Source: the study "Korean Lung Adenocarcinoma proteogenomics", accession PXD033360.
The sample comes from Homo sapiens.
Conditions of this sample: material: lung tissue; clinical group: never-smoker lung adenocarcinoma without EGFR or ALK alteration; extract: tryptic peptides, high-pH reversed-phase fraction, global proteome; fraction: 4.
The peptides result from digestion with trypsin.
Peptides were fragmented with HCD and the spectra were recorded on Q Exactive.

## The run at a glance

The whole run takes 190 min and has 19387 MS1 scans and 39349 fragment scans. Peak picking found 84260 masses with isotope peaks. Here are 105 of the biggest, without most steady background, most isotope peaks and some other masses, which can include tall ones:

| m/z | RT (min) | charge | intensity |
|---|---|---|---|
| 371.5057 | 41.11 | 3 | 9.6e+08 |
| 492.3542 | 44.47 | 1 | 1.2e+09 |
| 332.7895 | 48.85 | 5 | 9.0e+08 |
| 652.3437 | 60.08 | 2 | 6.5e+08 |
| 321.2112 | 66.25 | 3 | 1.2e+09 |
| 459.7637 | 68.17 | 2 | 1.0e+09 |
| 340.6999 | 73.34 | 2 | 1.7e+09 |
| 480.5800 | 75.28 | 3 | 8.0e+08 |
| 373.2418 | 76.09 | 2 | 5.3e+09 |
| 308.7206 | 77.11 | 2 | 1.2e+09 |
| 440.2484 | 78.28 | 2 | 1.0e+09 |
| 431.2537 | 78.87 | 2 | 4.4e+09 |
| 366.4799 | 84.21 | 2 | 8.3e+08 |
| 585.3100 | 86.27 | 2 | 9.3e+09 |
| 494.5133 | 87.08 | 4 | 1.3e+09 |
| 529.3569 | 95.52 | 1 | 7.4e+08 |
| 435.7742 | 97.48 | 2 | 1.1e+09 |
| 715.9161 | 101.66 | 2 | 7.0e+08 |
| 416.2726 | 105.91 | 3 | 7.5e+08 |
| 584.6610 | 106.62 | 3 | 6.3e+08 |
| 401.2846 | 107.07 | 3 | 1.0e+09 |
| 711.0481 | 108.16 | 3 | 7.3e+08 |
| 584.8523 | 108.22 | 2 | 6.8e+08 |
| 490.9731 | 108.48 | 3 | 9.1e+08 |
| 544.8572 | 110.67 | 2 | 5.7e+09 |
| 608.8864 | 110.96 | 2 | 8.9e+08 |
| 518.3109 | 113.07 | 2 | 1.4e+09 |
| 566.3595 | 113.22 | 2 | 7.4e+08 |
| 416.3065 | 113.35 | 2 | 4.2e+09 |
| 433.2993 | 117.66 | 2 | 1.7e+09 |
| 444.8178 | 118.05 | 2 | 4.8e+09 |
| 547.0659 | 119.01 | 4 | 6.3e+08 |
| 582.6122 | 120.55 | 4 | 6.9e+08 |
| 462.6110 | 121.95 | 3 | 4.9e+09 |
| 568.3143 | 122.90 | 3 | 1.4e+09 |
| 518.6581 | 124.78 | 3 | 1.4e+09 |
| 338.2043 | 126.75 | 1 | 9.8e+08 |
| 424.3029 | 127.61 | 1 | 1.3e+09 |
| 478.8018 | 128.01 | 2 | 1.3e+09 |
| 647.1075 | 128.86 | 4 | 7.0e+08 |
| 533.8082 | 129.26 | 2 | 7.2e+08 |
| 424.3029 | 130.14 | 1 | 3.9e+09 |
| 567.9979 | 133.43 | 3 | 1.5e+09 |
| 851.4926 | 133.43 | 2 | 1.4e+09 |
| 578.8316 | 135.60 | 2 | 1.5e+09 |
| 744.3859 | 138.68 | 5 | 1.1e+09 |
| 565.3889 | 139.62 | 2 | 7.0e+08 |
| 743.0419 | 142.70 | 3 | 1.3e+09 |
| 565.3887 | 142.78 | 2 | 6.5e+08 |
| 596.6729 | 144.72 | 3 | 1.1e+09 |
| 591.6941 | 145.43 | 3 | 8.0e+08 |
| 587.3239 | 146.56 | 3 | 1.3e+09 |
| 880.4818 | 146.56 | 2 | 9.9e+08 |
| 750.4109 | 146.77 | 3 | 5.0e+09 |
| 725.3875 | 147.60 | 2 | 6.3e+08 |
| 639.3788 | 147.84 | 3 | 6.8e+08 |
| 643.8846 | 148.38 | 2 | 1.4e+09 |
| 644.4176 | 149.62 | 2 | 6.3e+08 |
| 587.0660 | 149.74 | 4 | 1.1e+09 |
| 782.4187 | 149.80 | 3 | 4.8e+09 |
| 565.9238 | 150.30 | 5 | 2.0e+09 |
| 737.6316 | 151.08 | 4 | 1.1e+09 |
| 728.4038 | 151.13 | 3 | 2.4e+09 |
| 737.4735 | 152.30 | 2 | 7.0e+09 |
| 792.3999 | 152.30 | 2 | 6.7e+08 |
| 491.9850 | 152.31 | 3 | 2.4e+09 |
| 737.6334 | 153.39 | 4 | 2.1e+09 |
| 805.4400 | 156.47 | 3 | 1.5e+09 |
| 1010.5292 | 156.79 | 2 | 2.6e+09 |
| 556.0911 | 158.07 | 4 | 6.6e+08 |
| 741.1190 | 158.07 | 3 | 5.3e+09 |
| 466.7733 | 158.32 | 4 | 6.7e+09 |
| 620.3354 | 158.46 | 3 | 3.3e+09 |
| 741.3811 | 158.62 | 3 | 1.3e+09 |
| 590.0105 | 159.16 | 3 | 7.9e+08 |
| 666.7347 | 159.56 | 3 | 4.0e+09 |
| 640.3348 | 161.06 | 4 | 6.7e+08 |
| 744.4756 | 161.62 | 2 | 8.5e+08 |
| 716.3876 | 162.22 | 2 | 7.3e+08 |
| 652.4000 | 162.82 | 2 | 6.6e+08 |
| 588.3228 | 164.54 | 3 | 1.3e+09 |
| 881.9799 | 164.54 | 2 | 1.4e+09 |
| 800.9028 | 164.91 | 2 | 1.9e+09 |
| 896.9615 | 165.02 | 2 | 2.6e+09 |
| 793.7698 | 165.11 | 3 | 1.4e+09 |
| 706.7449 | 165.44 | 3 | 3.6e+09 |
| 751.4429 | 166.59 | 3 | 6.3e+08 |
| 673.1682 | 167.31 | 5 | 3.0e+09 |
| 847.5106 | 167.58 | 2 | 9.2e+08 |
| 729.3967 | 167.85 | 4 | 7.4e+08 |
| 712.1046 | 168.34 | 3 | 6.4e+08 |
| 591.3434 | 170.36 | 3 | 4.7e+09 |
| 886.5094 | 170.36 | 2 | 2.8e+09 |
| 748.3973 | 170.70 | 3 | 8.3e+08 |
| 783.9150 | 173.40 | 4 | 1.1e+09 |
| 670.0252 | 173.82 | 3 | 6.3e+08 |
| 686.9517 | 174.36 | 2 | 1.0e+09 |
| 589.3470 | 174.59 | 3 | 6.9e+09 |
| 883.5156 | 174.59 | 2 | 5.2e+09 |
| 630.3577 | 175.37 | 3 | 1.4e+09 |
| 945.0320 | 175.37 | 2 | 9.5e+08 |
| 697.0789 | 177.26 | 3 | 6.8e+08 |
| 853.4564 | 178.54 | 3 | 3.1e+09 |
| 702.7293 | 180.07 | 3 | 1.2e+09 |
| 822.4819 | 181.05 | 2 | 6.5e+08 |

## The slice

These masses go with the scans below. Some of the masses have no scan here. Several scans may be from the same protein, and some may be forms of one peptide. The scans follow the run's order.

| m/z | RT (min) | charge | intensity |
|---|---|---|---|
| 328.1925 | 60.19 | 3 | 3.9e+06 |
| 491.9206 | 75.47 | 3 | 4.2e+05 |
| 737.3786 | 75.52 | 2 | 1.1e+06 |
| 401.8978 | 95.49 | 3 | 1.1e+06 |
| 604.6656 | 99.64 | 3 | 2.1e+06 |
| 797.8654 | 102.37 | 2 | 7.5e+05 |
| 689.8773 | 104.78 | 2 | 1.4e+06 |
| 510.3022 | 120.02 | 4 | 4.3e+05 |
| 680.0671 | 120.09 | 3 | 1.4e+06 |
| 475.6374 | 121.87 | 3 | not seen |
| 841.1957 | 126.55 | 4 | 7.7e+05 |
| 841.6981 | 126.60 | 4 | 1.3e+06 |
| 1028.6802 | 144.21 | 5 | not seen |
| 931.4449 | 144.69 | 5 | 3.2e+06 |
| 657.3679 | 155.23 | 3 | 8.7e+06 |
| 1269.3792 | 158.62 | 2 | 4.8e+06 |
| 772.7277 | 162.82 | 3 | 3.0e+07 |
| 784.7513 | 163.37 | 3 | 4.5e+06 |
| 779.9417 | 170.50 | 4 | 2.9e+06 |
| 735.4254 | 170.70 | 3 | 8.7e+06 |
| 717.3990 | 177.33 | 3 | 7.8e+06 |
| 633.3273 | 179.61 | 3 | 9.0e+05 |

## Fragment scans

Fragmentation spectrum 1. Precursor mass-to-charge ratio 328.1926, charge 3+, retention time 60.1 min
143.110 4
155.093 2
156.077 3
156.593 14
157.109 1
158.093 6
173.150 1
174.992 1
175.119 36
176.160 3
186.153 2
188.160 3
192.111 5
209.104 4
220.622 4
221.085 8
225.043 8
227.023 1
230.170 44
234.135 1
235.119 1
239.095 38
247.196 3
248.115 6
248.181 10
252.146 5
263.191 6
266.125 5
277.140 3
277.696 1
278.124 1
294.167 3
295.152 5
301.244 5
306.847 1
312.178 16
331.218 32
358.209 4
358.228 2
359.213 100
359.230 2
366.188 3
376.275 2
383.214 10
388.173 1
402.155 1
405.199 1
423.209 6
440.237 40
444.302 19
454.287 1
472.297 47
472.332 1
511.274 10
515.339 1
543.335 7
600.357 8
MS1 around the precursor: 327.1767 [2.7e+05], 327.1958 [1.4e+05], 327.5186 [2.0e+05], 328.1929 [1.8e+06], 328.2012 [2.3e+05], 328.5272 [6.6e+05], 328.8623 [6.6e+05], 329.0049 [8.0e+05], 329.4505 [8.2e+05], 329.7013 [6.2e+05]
Peptide call: [+229.1629]-ELAGAHR 99%
Source protein: BRCA2 and CDKN1A-interacting protein (BCCIP, Q9P287)
Peak annotations:
y(2)++	156.593
y(1)-H2O	157.109
y(1)-NH3	158.093
y(1)	175.119
y(3)++	192.111
internal-AH	209.104
y(4)++	220.622
intact tag	230.170
internal-GAH	266.125
y(2)-H2O	294.167
y(2)-NH3	295.152
y(2)	312.178
a(1)	331.218
b(1)	359.213
y(3)-NH3	366.188
y(3)	383.214
y(4)-NH3	423.209
y(4)	440.237
a(2)	444.302
b(2)-H2O	454.287
b(2)	472.297
y(5)	511.274
a(3)	515.339
b(3)	543.335
b(4)	600.357

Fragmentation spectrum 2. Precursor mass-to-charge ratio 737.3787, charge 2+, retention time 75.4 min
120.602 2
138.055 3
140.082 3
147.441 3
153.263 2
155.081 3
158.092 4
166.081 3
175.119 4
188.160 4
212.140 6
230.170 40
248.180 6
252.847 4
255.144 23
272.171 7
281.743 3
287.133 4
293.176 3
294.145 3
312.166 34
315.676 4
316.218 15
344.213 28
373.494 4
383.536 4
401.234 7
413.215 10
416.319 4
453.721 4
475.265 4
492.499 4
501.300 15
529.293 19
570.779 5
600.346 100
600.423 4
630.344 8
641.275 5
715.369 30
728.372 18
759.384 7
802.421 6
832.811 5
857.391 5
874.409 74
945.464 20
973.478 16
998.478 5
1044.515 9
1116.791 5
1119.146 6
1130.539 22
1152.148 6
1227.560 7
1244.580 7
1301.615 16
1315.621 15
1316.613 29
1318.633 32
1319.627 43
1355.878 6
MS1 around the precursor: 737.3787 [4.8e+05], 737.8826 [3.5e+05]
Peptide call: [+229.1629]-NGQTEDVATGPR 99%
Source protein: Biorientation of chromosomes in cell division protein 1-like 1 (BOD1L1, Q8NFC6)
Peak annotations:
internal-GP	155.081
y(1)-NH3	158.092
y(1)	175.119
intact tag	230.170
y(2)-NH3	255.144
y(2)	272.171
internal-GQT	287.133
y(3)-NH3	312.166
a(1)	316.218
b(1)	344.213
b(2)	401.234
y(4)-NH3	413.215
a(3)	501.300
b(3)	529.293
y(6)	600.346
b(4)	630.344
y(7)	715.369
prec-H2O++	728.372
b(5)	759.384
b(6)-NH3	857.391
b(6)	874.409
y(9)	945.464
b(7)	973.478
b(8)	1044.515
y(11)	1130.539

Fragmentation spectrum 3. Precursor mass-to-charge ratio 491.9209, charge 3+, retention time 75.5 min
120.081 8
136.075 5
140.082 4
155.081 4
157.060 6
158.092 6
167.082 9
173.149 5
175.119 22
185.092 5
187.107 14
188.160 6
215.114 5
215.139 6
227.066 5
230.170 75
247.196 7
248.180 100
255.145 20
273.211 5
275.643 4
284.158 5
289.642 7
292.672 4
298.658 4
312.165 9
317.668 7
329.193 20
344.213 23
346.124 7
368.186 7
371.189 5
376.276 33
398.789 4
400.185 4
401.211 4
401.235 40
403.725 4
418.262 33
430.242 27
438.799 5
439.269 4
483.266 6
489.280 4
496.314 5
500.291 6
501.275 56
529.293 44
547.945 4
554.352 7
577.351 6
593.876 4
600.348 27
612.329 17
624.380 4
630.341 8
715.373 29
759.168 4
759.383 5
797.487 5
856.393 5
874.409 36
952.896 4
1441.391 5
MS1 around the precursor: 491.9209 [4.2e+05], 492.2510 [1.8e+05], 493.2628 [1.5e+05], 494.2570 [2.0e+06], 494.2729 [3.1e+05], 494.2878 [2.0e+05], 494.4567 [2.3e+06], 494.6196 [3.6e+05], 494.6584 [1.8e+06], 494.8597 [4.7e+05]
Same neutral mass as scan 2, at another charge and at about the same time. Shared peaks include that scan's b(2), b(3), b(4), b(5), b(6), y(1), y(6) and y(7).
Peptide call: [+229.1629]-NGQTEDVATGPR 99%
Source protein: Biorientation of chromosomes in cell division protein 1-like 1 (BOD1L1, Q8NFC6)
Peak annotations:
internal-GP	155.081
y(1)-NH3	158.092
y(1)	175.119
intact tag	230.170
y(2)-NH3	255.145
y(3)-NH3	312.165
y(3)	329.193
b(1)	344.213
internal-TED	346.124
b(2)	401.235
y(4)	430.242
y(5)-H2O	483.266
y(5)	501.275
b(3)	529.293
y(6)	600.348
b(4)-H2O	612.329
b(4)	630.341
y(7)	715.373
b(5)	759.383
b(6)-H2O	856.393
b(6)	874.409

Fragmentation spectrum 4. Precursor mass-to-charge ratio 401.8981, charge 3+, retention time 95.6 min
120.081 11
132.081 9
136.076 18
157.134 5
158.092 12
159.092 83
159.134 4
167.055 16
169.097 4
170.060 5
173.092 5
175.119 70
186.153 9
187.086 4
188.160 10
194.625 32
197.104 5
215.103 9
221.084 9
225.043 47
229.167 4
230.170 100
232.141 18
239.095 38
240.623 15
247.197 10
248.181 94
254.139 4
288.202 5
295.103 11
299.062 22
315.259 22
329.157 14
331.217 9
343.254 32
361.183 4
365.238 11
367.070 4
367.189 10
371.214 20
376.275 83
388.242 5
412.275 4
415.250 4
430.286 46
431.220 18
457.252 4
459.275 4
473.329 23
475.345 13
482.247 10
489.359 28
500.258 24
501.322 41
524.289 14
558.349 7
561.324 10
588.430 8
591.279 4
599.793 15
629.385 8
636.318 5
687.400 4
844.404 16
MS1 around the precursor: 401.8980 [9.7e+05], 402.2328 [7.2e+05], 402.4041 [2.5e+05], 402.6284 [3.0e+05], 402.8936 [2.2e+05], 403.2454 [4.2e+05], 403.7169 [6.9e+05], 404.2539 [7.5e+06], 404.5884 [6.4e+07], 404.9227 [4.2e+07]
Peptide call: [+229.1629]-ISAWEGRR 99%
Source protein: DENN domain-containing protein 2B (DENND2B, P78524)
Peak annotations:
y(1)-NH3	158.092
W immonium	159.092
y(1)	175.119
y(3)++	194.625
intact tag	230.170
a(1)	315.259
y(2)	331.217
b(1)	343.254
y(3)-NH3	371.214
y(3)	388.242
b(2)-H2O	412.275
b(2)	430.286
y(7)++	431.220
a(3)	473.329
y(4)-NH3	500.258
b(3)	501.322
b(4)	687.400
y(7)-NH3	844.404

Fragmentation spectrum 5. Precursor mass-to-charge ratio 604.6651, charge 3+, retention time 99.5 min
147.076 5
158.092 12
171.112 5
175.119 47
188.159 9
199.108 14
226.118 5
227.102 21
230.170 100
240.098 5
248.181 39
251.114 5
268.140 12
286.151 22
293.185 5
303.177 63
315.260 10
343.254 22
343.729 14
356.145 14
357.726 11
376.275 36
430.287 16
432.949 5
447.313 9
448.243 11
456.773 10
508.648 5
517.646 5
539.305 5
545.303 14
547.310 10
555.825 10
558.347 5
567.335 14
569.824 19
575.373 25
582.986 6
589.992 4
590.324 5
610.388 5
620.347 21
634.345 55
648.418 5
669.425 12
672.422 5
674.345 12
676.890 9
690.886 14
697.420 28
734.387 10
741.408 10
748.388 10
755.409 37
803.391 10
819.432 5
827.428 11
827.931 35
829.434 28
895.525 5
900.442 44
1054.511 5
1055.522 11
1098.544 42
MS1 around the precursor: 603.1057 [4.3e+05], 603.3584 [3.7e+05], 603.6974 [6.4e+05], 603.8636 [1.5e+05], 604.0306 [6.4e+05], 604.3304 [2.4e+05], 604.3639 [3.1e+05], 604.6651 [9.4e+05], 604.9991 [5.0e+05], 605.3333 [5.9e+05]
Peptide call: [+229.1629]-LSQRPTPEELEQR 99%
Source protein: Phosphatase and actin regulator 4 (PHACTR4, Q8IZ21)
Peak annotations:
y(1)-NH3	158.092
internal-PT-CO	171.112
y(1)	175.119
internal-PT	199.108
internal-PE	227.102
intact tag	230.170
y(2)-NH3	286.151
y(2)	303.177
a(1)	315.260
b(1)	343.254
internal-PEE	356.145
b(4)++	357.726
b(2)	430.287
b(6)++	456.773
y(4)	545.303
b(3)	558.347
b(8)++	569.824
b(9)++	634.345
y(5)	674.345
b(10)++	690.886
b(4)-NH3	697.420
b(11)++	755.409
y(6)	803.391
b(12)++	819.432
b(6)-NH3	895.525
y(7)	900.442
y(9)	1098.544

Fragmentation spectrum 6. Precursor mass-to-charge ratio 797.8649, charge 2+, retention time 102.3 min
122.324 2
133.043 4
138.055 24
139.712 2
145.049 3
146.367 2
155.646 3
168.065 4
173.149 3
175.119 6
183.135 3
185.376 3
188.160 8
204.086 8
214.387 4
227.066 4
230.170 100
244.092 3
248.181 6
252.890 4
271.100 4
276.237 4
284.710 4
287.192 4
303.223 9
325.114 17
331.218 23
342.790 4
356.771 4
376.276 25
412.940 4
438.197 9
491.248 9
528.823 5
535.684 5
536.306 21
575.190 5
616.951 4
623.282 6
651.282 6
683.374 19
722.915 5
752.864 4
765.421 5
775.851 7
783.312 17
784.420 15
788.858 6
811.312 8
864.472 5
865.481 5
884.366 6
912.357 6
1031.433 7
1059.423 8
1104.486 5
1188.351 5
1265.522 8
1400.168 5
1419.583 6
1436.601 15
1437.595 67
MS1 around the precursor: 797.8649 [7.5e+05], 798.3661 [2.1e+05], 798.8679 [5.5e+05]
Peptide call: [+229.1629]-TC[+57.0215]C[+57.0215]C[+57.0215]TFC[+57.0215]K[+229.1629] 99%
Source protein: Collagen alpha-5(VI) chain (COL6A5, A8TX70)
Peak annotations:
C(cam) immonium	133.043
intact tag	230.170
a(1)	303.223
b(1)	331.218
y(1)	376.276
b(2)	491.248
y(2)	536.306
a(3)	623.282
b(3)	651.282
y(3)	683.374
a(4)	783.312
y(4)	784.420
prec-H2O++	788.858
b(4)	811.312
a(5)	884.366
b(5)	912.357
a(6)	1031.433
b(6)	1059.423
y(6)	1104.486

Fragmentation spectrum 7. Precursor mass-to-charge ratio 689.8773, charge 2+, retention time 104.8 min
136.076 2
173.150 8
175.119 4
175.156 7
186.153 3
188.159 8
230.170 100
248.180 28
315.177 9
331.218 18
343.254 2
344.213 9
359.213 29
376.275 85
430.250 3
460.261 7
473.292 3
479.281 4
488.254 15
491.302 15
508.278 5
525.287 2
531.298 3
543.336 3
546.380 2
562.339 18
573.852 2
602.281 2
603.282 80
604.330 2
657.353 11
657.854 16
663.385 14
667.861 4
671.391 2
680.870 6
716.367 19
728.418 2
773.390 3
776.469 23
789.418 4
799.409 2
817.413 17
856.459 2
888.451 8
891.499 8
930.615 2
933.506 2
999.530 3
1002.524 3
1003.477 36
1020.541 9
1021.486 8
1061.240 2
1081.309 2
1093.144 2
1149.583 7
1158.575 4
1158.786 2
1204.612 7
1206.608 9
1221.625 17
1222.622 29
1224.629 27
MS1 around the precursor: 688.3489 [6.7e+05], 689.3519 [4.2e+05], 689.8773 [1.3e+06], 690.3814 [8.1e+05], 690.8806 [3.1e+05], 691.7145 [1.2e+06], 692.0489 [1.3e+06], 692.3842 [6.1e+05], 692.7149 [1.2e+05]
Peptide call: [+229.1629]-EEDLTADK[+229.1629] 99%
Source protein: Macrophage-capping protein (CAPG, P40121)
Peak annotations:
intact tag	230.170
a(1)	331.218
b(1)	359.213
y(1)	376.275
a(2)	460.261
y(2)-H2O	473.292
b(2)	488.254
y(2)	491.302
y(3)	562.339
b(3)	603.282
y(4)	663.385
prec-H2O++	680.870
b(4)	716.367
y(5)	776.469
a(5)	789.418
b(5)-H2O	799.409
b(5)	817.413
b(6)	888.451
y(6)	891.499
y(7)-H2O	1002.524
b(7)	1003.477
y(7)	1020.541

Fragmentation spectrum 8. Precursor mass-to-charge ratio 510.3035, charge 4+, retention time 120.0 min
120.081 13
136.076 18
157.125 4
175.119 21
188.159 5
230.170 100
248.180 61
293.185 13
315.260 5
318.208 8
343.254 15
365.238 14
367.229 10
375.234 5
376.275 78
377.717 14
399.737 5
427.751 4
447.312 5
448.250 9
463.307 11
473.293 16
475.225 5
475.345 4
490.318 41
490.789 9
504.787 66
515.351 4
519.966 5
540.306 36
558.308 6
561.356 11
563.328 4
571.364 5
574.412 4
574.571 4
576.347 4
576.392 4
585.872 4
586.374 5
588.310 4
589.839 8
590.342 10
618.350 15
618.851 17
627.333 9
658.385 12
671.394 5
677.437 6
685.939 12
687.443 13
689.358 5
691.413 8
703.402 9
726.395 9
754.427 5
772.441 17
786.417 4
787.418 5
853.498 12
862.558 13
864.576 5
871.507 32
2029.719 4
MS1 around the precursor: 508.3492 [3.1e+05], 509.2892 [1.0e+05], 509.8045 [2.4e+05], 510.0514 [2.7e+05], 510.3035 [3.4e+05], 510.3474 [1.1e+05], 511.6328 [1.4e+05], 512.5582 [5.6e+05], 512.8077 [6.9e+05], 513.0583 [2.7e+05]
Peptide call: [+229.1629]-AEQITVHAVGIGAANK[+229.1629] as its M+1 isotope 99%
Source protein: Collagen alpha-5(VI) chain (COL6A5, A8TX70)
Peak annotations:
intact tag	230.170
y(1)	376.275
y(2)-NH3	473.293
y(2)	490.318
b(7)++	504.787
b(8)++	540.306
b(3)	558.308
y(3)	561.356
b(9)++	589.839
b(9)++ M+1	590.342
b(10)++	618.350
b(10)++ M+1	618.851
b(4)	671.394
b(12)++	703.402
b(5)-H2O	754.427
b(5)	772.441
b(6)-H2O	853.498
b(6)	871.507

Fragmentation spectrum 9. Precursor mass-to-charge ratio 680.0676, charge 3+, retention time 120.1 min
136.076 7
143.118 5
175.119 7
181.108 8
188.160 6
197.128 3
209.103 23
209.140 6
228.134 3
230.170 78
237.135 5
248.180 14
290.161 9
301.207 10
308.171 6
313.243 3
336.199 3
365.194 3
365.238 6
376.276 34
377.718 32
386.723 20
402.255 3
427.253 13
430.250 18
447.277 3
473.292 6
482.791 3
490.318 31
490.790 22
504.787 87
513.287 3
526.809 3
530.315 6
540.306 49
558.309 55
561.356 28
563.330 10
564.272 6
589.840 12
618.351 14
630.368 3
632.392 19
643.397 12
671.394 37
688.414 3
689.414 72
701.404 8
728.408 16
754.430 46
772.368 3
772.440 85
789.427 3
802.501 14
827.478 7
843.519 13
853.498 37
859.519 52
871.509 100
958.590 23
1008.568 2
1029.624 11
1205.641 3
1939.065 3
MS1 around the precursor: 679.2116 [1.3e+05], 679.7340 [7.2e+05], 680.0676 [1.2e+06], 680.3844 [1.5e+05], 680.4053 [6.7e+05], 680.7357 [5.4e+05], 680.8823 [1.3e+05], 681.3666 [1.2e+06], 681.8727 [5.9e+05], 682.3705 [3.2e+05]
Peptide call: [+229.1629]-AEQITVHAVGIGAANK[+229.1629] as its M+1 isotope 99%
Source protein: Collagen alpha-5(VI) chain (COL6A5, A8TX70)
Peak annotations:
internal-HA-CO	181.108
internal-HA	209.103
internal-VH-CO	209.140
internal-AVG	228.134
intact tag	230.170
internal-VH	237.135
b(1)	301.207
internal-VHA	308.171
internal-HAVG	365.194
y(1)	376.276
a(2)	402.255
b(2)	430.250
y(2)-NH3	473.292
y(2)	490.318
b(7)++	504.787
a(3)	530.315
b(8)++	540.306
b(3)	558.309
y(3)	561.356
b(9)++	589.840
b(10)++	618.351
y(4)	632.392
a(4)	643.397
b(4)	671.394
y(5)	689.414
b(5)-H2O	754.430
b(5)	772.440
y(6)	802.501
a(6)	843.519
b(6)-H2O	853.498
y(7)	859.519
b(6)	871.509
y(8)	958.590
b(7)	1008.568
y(9)	1029.624

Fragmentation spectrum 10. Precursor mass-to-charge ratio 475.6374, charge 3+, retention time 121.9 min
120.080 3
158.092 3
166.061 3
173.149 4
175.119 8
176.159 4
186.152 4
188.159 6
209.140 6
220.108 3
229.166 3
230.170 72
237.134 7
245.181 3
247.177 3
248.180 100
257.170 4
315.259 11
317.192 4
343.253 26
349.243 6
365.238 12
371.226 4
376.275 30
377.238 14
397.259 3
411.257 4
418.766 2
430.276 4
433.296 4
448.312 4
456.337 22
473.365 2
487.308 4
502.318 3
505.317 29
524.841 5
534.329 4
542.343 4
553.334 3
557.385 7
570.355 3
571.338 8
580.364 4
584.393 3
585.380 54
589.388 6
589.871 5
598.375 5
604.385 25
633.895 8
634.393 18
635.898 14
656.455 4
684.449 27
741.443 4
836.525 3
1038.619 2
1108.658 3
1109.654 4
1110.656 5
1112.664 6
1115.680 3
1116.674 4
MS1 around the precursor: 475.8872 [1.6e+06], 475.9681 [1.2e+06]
Peptide call: [+229.1629]-IIEVHVEK[+229.1629] 90%
Source protein: DnaJ homolog subfamily A member 4 (DNAJA4, Q8WW22)
Peak annotations:
intact tag	230.170
a(1)	315.259
b(1)	343.253
y(4)++	371.226
y(1)	376.275
b(5)++	411.257
b(2)	456.337
y(2)-H2O	487.308
y(2)	505.317
a(3)	557.385
b(3)	585.380
y(3)	604.385
a(4)	656.455
b(4)	684.449
y(4)	741.443

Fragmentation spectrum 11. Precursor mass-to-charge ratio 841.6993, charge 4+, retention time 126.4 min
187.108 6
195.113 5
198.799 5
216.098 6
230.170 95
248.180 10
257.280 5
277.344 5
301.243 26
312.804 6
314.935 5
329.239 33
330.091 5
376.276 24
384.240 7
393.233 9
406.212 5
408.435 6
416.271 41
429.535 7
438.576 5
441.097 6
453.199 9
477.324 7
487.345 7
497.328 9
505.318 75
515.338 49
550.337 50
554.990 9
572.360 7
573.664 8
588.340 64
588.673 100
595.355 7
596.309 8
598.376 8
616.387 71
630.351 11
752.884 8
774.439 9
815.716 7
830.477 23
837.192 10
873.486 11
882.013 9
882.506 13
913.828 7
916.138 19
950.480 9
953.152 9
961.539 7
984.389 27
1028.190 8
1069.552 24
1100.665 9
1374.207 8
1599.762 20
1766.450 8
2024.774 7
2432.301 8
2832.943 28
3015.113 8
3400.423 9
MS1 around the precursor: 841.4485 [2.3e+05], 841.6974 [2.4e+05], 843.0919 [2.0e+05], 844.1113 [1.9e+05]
Peptide call: [+229.1629]-VSVTPPEESQNSDTPPRPDRLPLDEK[+229.1629] as its M+2 isotope 90%
Source protein: Tyrosine-protein phosphatase non-receptor type 12 (PTPN12, Q05209)
Peak annotations:
internal-SV	187.108
internal-PP	195.113
internal-SQ	216.098
intact tag	230.170
a(1)	301.243
b(1)	329.239
y(1)	376.276
b(2)	416.271
internal-PPEE	453.199
a(3)	487.345
b(3)-H2O	497.328
y(2)	505.318
b(3)	515.338
y(7)++	550.337
y(13)+++	588.340
y(13)+++ M+1	588.673
b(4)-H2O	598.376
b(4)	616.387
y(11)-NH3++	774.439
y(5)	830.477
y(13)-NH3++	873.486
y(13)++	882.013
y(22)+++	916.138
b(24)+++	953.152
b(13)	1599.762

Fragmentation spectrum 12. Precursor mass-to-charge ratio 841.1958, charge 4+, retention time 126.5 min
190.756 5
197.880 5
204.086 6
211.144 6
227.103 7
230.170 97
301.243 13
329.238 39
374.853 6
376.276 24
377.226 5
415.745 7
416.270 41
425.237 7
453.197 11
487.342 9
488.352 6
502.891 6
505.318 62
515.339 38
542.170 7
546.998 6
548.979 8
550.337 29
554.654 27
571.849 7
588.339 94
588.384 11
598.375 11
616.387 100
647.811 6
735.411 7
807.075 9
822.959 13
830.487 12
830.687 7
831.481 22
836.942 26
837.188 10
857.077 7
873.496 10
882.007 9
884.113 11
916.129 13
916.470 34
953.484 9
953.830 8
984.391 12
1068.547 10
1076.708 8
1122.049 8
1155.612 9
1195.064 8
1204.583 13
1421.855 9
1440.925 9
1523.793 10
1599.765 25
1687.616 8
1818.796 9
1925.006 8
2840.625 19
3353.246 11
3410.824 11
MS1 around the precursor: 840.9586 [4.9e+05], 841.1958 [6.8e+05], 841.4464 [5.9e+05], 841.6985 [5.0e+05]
Peptide call: [+229.1629]-VSVTPPEESQNSDTPPRPDRLPLDEK[+229.1629] 90%
Source protein: Tyrosine-protein phosphatase non-receptor type 12 (PTPN12, Q05209)
Peak annotations:
internal-LP	211.144
internal-PE	227.103
intact tag	230.170
a(1)	301.243
b(1)	329.238
y(1)	376.276
y(5)++	415.745
b(2)	416.270
internal-PPEE	453.197
a(3)	487.342
y(2)	505.318
b(3)	515.339
y(7)++	550.337
y(12)+++	554.654
y(13)+++	588.339
b(4)-H2O	598.375
b(4)	616.387
b(20)+++	807.075
y(12)-NH3++	822.959
y(5)	830.487
y(12)++	831.481
prec-NH3++++	836.942
prec-NH3++++ M+1	837.188
y(13)-NH3++	873.496
y(13)++	882.007
y(22)+++	916.129
y(22)+++ M+1	916.470
b(9)	1155.612
b(13)	1599.765

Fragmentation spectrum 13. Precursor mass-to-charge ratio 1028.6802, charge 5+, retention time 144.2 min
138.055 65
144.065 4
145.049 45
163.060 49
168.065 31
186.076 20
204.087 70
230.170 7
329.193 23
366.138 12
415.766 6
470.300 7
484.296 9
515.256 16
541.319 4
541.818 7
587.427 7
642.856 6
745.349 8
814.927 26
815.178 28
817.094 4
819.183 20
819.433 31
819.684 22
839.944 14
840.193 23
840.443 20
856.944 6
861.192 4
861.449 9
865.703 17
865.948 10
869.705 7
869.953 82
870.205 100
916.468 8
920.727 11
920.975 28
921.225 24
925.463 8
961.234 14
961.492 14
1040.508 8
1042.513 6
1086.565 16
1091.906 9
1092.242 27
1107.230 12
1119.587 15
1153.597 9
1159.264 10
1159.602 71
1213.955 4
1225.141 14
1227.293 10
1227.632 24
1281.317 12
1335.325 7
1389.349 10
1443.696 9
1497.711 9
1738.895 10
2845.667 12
Peptide call: [+229.1629]-K[+229.1629]WGHN[+1864.6342]ITEFQQRFDGILTEGEGPR as its M+1 isotope 90%
Source protein: ERO1-like protein alpha (ERO1A, Q96HE7)
Peak annotations:
HexNAc fragment	138.055
HexNAc fragment	144.065
HexNAc-2H2O	168.065
HexNAc-H2O	186.076
HexNAc	204.087
intact tag	230.170
y(3)	329.193
HexHexNAc	366.138
b(3)++	415.766
b(4)++	484.296
y(5)	515.256
b(5)++	541.319
b(5)++ M+1	541.818
b(1)	587.427
y(7)	745.349
Y0++++	819.183
Y0++++ M+1	819.433
Y0++++ M+2	819.684
Y1++++	869.953
Y1++++ M+1	870.205
Y2++++	920.727
Y2++++ M+1	920.975
Y2++++ M+2	921.225
y(16)++	925.463
Y3++++	961.234
Y3++++ M+1	961.492
y(18)++	1040.508
Y0+++	1091.906
Y0+++ M+1	1092.242
Y1+++	1159.602
Y2+++	1227.293
Y2+++ M+1	1227.632
Y3+++	1281.317
Y4+++	1335.325
Y5+++	1389.349
Y1++	1738.895

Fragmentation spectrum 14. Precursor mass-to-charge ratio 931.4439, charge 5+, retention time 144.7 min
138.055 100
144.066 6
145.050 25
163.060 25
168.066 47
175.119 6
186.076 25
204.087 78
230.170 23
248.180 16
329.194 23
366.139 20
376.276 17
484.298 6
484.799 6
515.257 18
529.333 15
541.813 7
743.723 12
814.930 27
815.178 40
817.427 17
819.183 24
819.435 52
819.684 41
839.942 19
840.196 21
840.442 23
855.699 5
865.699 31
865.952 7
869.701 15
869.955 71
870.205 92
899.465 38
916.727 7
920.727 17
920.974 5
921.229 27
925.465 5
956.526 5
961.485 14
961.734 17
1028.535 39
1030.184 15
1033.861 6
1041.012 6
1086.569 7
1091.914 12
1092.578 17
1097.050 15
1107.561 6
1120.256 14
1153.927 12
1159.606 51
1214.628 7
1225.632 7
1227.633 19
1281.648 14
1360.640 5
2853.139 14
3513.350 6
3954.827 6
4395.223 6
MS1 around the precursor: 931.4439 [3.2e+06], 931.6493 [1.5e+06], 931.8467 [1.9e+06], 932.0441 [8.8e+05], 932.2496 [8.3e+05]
Peptide call: [+229.1629]-K[+229.1629]WGHN[+1378.4757]ITEFQQRFDGILTEGEGPR as its M+1 isotope 90%
Source protein: ERO1-like protein alpha (ERO1A, Q96HE7)
Peak annotations:
HexNAc fragment	138.055
HexNAc fragment	144.066
HexNAc-2H2O	168.066
y(1)	175.119
HexNAc-H2O	186.076
HexNAc	204.087
intact tag	230.170
y(3)	329.194
HexHexNAc	366.139
b(4)++	484.298
b(4)++ M+1	484.799
y(5)	515.257
Y0++++	819.183
Y0++++ M+1	819.435
Y0++++ M+2	819.684
Y1++++	869.955
Y1++++ M+1	870.205
Y2++++	920.727
Y2++++ M+1	920.974
y(16)++	925.465
y(10)	1028.535
Y0+++	1091.914
y(19)++	1097.050
Y1+++	1159.606

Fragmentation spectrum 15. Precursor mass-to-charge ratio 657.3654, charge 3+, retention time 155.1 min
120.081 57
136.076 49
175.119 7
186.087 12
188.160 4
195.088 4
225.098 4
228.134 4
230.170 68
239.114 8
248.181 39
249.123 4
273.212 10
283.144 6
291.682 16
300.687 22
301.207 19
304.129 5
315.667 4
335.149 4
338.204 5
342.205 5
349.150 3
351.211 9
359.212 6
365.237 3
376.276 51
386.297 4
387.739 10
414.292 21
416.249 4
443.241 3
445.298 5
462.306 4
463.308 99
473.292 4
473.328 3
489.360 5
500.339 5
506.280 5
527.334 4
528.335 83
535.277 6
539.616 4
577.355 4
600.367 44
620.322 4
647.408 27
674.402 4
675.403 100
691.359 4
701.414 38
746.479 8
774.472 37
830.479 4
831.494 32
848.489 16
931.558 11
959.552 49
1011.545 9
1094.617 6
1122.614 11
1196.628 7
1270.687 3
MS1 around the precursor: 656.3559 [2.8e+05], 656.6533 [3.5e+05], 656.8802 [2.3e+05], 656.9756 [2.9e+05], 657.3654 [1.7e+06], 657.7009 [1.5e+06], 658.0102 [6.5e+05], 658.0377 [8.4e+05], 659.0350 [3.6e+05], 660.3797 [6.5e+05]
Peptide call: [+229.1629]-ALNFVGQYFTHSK[+229.1629] 99%
Source protein: Collagen alpha-5(VI) chain (COL6A5, A8TX70)
Peak annotations:
F immonium	120.081
Y immonium	136.076
internal-GQ	186.087
internal-HS	225.098
internal-LN	228.134
intact tag	230.170
internal-TH	239.114
internal-FT	249.123
a(1)	273.212
y(3)-H2O++	291.682
y(3)++	300.687
b(1)	301.207
y(4)-H2O++	342.205
internal-GQY	349.150
y(4)++	351.211
y(1)	376.276
a(2)	386.297
b(2)	414.292
y(2)-H2O	445.298
y(2)	463.308
a(3)	500.339
y(6)++	506.280
b(3)	528.335
y(3)	600.367
a(4)	647.408
b(4)	675.403
y(4)	701.414
a(5)	746.479
b(5)	774.472
y(5)-H2O	830.479
b(6)	831.494
y(5)	848.489
a(7)	931.558
b(7)	959.552
y(6)	1011.545
a(8)	1094.617
b(8)	1122.614
y(8)	1196.628

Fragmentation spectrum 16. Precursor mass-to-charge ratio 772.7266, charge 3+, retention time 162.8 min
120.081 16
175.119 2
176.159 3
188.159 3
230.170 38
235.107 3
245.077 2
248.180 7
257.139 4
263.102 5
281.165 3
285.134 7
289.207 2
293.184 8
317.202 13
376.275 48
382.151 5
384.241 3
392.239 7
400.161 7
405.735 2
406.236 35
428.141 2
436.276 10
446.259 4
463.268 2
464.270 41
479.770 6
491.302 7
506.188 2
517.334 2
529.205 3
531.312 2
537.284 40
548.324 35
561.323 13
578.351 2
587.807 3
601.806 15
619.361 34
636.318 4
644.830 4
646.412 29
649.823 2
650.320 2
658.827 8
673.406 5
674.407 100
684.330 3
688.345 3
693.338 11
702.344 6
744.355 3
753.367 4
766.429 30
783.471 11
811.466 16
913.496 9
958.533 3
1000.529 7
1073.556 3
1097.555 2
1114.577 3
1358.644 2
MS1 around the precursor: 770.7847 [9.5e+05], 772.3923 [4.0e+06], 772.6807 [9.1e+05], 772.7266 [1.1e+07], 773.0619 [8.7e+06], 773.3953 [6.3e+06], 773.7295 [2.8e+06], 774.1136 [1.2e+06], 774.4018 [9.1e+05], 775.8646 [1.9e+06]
Peptide call: [+229.1629]-SFPLHFDENSFFAGDK[+229.1629] 99%
Source protein: ERO1-like protein alpha (ERO1A, Q96HE7)
Peak annotations:
F immonium	120.081
intact tag	230.170
internal-SF	235.107
internal-DE	245.077
internal-HF-CO	257.139
internal-FD	263.102
internal-HF	285.134
a(1)	289.207
b(1)	317.202
y(1)	376.275
internal-HFD	400.161
b(5)++	406.236
a(2)	436.276
b(2)-H2O	446.259
b(2)	464.270
b(6)++	479.770
y(2)	491.302
internal-FDEN	506.188
internal-HFDE	529.205
b(7)++	537.284
y(3)	548.324
b(3)	561.323
b(8)++	601.806
y(4)	619.361
a(4)	646.412
b(9)-H2O++	649.823
b(9)-H2O++ M+1	650.320
b(9)++	658.827
b(4)	674.407
b(10)-H2O++	693.338
b(10)++	702.344
y(11)-H2O++	744.355
y(5)	766.429
a(5)	783.471
b(5)	811.466
y(6)	913.496
b(6)	958.533
y(7)	1000.529
b(7)	1073.556
y(8)-NH3	1097.555
y(8)	1114.577
y(10)	1358.644

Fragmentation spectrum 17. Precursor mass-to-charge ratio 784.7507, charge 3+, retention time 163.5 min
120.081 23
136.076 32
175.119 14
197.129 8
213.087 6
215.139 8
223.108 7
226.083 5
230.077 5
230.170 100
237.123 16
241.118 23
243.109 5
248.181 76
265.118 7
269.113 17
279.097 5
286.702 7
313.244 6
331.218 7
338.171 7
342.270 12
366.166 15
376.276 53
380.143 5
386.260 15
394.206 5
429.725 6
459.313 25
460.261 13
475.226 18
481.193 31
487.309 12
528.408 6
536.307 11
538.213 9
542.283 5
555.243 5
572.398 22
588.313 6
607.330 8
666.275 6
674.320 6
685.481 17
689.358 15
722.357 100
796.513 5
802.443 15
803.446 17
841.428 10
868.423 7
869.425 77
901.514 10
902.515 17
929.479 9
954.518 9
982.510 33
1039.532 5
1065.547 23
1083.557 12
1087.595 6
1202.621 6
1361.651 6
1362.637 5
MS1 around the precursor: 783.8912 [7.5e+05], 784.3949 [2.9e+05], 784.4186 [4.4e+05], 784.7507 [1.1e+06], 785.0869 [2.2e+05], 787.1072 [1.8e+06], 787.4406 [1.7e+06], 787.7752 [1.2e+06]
Peptide call: [+229.1629]-TEFDFITYDNQLLM[+15.9949]K[+229.1629] 90%
Source protein: Collagen alpha-5(VI) chain (COL6A5, A8TX70)
Peak annotations:
F immonium	120.081
Y immonium	136.076
intact tag	230.170
b(1)	331.218
y(1)	376.276
internal-TYD	380.143
y(2)-CH4SO	459.313
b(2)	460.261
y(3)-CH4SO	572.398
b(3)	607.330
y(4)-CH4SO	685.481
b(4)	722.357
a(5)	841.428
b(5)	869.425
a(6)	954.518
b(6)	982.510
b(7)-H2O	1065.547
b(7)	1083.557
b(9)	1361.651

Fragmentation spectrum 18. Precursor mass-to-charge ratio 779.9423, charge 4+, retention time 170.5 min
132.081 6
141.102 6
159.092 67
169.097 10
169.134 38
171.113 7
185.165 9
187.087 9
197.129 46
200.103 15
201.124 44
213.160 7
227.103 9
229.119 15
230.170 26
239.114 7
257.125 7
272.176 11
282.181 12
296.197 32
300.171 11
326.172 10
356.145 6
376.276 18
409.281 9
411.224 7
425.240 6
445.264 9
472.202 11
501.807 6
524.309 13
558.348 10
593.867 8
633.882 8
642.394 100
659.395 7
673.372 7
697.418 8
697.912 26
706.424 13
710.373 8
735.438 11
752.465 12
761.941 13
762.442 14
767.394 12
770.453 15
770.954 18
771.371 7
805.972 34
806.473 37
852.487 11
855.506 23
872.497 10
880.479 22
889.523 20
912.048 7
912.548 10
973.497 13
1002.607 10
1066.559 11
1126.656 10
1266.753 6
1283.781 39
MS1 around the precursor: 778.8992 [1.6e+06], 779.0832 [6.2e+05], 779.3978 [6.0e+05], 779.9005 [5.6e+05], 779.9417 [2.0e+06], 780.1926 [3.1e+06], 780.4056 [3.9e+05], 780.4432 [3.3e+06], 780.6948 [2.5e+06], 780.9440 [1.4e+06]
Peptide call: DIPVVIDADGLWLVAQQPALIHGYRK[+229.1629] 99%
Source protein: ATP-dependent (S)-NAD(P)H-hydrate dehydratase (NAXD, Q8IW45)
Peak annotations:
internal-PA-CO	141.102
W immonium	159.092
internal-PA	169.097
internal-PV-CO	169.134
internal-GL	171.113
internal-VI-CO	185.165
internal-PV	197.129
internal-AQ	200.103
a(2)	201.124
internal-VI	213.160
b(2)	229.119
intact tag	230.170
internal-QQ	257.125
internal-LW-CO	272.176
internal-PAL	282.181
internal-PVV	296.197
internal-LW	300.171
b(3)	326.172
y(1)	376.276
internal-IPVV	409.281
b(4)	425.240
y(5)++	445.264
y(6)++	501.807
b(5)	524.309
y(7)++	558.348
y(8)++	593.867
y(9)-NH3++	633.882
y(9)++	642.394
y(10)-NH3++	697.912
y(10)++	706.424
y(4)-NH3	735.438
y(4)	752.465
y(11)-NH3++	761.941
y(11)-NH3++ M+1	762.442
y(11)++	770.453
y(11)++ M+1	770.954
y(12)++	805.972
y(12)++ M+1	806.473
y(13)++	855.506
y(5)-NH3	872.497
y(5)	889.523
y(14)++	912.048
y(14)++ M+1	912.548
y(6)	1002.607
y(9)-NH3	1266.753
y(9)	1283.781

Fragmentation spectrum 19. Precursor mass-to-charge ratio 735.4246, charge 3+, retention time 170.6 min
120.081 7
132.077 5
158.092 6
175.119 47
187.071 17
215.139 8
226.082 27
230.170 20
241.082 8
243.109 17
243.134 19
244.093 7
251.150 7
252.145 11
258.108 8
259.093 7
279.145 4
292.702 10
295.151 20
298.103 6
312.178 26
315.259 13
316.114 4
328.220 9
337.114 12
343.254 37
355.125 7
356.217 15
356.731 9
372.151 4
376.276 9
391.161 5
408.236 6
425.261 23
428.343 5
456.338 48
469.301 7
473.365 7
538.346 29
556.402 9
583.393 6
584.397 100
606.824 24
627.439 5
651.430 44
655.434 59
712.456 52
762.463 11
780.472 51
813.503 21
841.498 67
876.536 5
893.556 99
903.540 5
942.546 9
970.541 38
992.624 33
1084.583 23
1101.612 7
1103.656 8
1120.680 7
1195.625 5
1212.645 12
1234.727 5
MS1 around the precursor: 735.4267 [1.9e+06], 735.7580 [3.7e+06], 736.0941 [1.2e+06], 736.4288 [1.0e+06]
Peptide call: [+229.1629]-LLQAGEENQVLELLIHR 99%
Source protein: Mediator of RNA polymerase II transcription subunit 4 (MED4, Q9NPJ6)
Peak annotations:
y(1)-NH3	158.092
y(1)	175.119
internal-GE	187.071
internal-LE-CO	215.139
internal-EN-H2O	226.082
intact tag	230.170
internal-EE-H2O	241.082
internal-NQ	243.109
internal-LE	243.134
internal-EN	244.093
internal-IH	251.150
internal-AGE	258.108
internal-EE	259.093
y(2)-NH3	295.151
internal-GEE-H2O	298.103
y(2)	312.178
a(1)	315.259
internal-GEE	316.114
b(1)	343.254
internal-LEL	356.217
internal-ENQ	372.151
y(3)-NH3	408.236
y(3)	425.261
a(2)	428.343
b(2)	456.338
internal-LELL	469.301
y(4)	538.346
a(3)	556.402
b(3)	584.397
a(4)	627.439
y(5)	651.430
b(4)	655.434
b(5)	712.456
y(6)-H2O	762.463
y(6)	780.472
a(6)	813.503
b(6)	841.498
y(7)-NH3	876.536
y(7)	893.556
a(7)	942.546
b(7)	970.541
y(8)	992.624
b(8)	1084.583
y(9)-NH3	1103.656
y(9)	1120.680
b(9)-NH3	1195.625
b(9)	1212.645
y(10)	1234.727

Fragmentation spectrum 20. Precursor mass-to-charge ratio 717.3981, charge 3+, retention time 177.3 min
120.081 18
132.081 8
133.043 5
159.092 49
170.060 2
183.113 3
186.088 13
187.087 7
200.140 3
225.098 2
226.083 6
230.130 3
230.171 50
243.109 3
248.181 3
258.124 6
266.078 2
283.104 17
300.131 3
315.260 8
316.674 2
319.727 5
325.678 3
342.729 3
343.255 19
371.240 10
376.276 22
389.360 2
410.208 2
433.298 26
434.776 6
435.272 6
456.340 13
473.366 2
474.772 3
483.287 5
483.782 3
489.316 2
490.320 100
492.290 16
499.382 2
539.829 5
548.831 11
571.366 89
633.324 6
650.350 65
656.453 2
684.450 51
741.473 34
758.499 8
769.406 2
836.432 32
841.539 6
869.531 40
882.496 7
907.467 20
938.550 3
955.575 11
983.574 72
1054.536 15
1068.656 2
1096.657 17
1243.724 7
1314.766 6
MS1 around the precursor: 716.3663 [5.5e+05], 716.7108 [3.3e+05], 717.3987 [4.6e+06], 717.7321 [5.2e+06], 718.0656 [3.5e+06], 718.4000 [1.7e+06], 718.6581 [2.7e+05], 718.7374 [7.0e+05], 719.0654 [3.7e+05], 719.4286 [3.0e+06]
Peptide call: [+229.1629]-ILDLGQNIFAWC[+57.0215]GGK[+229.1629] 99%
Source protein: Macrophage-capping protein (CAPG, P40121)
Peak annotations:
F immonium	120.081
C(cam) immonium	133.043
W immonium	159.092
internal-GQ	186.088
internal-AW-CO	230.130
intact tag	230.171
internal-QN	243.109
internal-AW	258.124
internal-GQN	300.131
a(1)	315.260
y(4)++	325.678
b(1)	343.255
y(1)	376.276
y(5)-NH3++	410.208
y(2)	433.298
b(2)	456.340
y(3)	490.320
b(3)	571.366
y(4)-NH3	633.324
y(4)	650.350
a(4)	656.453
b(4)	684.450
b(5)	741.473
y(5)	836.432
a(6)	841.539
b(6)	869.531
y(6)	907.467
a(7)	955.575
b(7)	983.574
y(7)	1054.536
b(8)	1096.657
b(9)	1243.724
b(10)	1314.766

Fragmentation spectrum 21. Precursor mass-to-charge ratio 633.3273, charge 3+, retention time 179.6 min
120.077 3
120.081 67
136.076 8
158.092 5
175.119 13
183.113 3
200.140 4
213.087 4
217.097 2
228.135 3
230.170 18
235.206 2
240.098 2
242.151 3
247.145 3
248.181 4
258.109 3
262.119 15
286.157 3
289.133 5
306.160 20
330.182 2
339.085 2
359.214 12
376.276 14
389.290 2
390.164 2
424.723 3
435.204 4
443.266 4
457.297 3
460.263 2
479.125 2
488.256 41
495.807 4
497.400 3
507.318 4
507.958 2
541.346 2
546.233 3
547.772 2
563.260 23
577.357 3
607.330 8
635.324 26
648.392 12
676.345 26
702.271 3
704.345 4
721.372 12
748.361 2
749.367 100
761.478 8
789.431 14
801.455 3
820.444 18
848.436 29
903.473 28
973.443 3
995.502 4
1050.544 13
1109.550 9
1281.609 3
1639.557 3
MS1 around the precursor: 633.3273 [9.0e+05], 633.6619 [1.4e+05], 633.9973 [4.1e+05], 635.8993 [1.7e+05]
Peptide call: [+229.1629]-EEFNVFNLIQEMR 99%
Source protein: Tyrosine-protein phosphatase non-receptor type 12 (PTPN12, Q05209)
Peak annotations:
F immonium	120.081
y(1)-NH3	158.092
y(1)	175.119
internal-NL-CO	200.140
internal-NL	228.135
intact tag	230.170
internal-QE-H2O	240.098
internal-IQ	242.151
internal-VF	247.145
internal-QE	258.109
internal-FN	262.119
y(2)-NH3	289.133
y(2)	306.160
b(1)	359.214
y(3)	435.204
a(2)	460.263
b(2)	488.256
y(4)-NH3	546.233
y(4)	563.260
a(3)	607.330
b(3)	635.324
y(5)	676.345
a(4)	721.372
b(4)	749.367
y(6)	789.431
a(5)	820.444
b(5)	848.436
y(7)	903.473
b(6)	995.502
y(8)	1050.544
b(7)	1109.550

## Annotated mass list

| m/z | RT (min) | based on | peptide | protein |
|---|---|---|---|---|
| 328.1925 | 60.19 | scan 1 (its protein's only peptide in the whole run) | [+229.1629]-ELAGAHR | BCCIP (rests on one peptide) |
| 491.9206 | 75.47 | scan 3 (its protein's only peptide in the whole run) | [+229.1629]-NGQTEDVATGPR | BOD1L1 (rests on one peptide) |
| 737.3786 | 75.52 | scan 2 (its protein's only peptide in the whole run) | [+229.1629]-NGQTEDVATGPR | BOD1L1 (rests on one peptide) |
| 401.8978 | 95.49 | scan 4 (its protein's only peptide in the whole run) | [+229.1629]-ISAWEGRR | DENND2B (rests on one peptide) |
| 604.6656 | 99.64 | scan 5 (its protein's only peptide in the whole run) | [+229.1629]-LSQRPTPEELEQR | PHACTR4 (rests on one peptide) |
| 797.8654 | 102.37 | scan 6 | [+229.1629]-TC[+57.0215]C[+57.0215]C[+57.0215]TFC[+57.0215]K[+229.1629] | COL6A5 |
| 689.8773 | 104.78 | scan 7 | [+229.1629]-EEDLTADK[+229.1629] | CAPG |
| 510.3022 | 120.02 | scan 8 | [+229.1629]-AEQITVHAVGIGAANK[+229.1629] as its M+1 isotope | COL6A5 |
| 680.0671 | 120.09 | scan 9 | [+229.1629]-AEQITVHAVGIGAANK[+229.1629] as its M+1 isotope | COL6A5 |
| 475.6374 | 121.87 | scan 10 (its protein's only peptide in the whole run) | [+229.1629]-IIEVHVEK[+229.1629] | DNAJA4 (rests on one peptide) |
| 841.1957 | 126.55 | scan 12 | [+229.1629]-VSVTPPEESQNSDTPPRPDRLPLDEK[+229.1629] | PTPN12 |
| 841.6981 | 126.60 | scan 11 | [+229.1629]-VSVTPPEESQNSDTPPRPDRLPLDEK[+229.1629] as its M+2 isotope | PTPN12 |
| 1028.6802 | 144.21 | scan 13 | [+229.1629]-K[+229.1629]WGHN[+1864.6342]ITEFQQRFDGILTEGEGPR as its M+1 isotope | ERO1A |
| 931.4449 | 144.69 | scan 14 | [+229.1629]-K[+229.1629]WGHN[+1378.4757]ITEFQQRFDGILTEGEGPR as its M+1 isotope | ERO1A |
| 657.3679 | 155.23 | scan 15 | [+229.1629]-ALNFVGQYFTHSK[+229.1629] | COL6A5 |
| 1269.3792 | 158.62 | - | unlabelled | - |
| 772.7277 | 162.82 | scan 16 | [+229.1629]-SFPLHFDENSFFAGDK[+229.1629] | ERO1A |
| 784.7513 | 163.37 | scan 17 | [+229.1629]-TEFDFITYDNQLLM[+15.9949]K[+229.1629] | COL6A5 |
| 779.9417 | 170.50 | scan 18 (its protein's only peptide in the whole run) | DIPVVIDADGLWLVAQQPALIHGYRK[+229.1629] | NAXD (rests on one peptide) |
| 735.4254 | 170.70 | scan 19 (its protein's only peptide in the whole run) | [+229.1629]-LLQAGEENQVLELLIHR | MED4 (rests on one peptide) |
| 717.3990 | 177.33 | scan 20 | [+229.1629]-ILDLGQNIFAWC[+57.0215]GGK[+229.1629] | CAPG |
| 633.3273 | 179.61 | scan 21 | [+229.1629]-EEFNVFNLIQEMR | PTPN12 |

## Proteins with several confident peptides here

- Scans 6, 8, 9, 15 and 17: 4 peptides of Collagen alpha-5(VI) chain (COL6A5, A8TX70). These scans cover residues 568-583, 710-722, 1385-1392 and 2028-2042 of its 2615 residues.
- Scans 7 and 20: 2 peptides of Macrophage-capping protein (CAPG, P40121). These scans cover residues 167-181 and 236-243 of its 348 residues.
- Scans 11, 12 and 21: 2 peptides of Tyrosine-protein phosphatase non-receptor type 12 (PTPN12, Q05209). These scans cover residues 258-270 and 506-531 of its 780 residues.
- Scans 13, 14 and 16: 2 peptides of ERO1-like protein alpha (ERO1A, Q96HE7). These scans cover residues 276-299 and 353-368 of its 468 residues.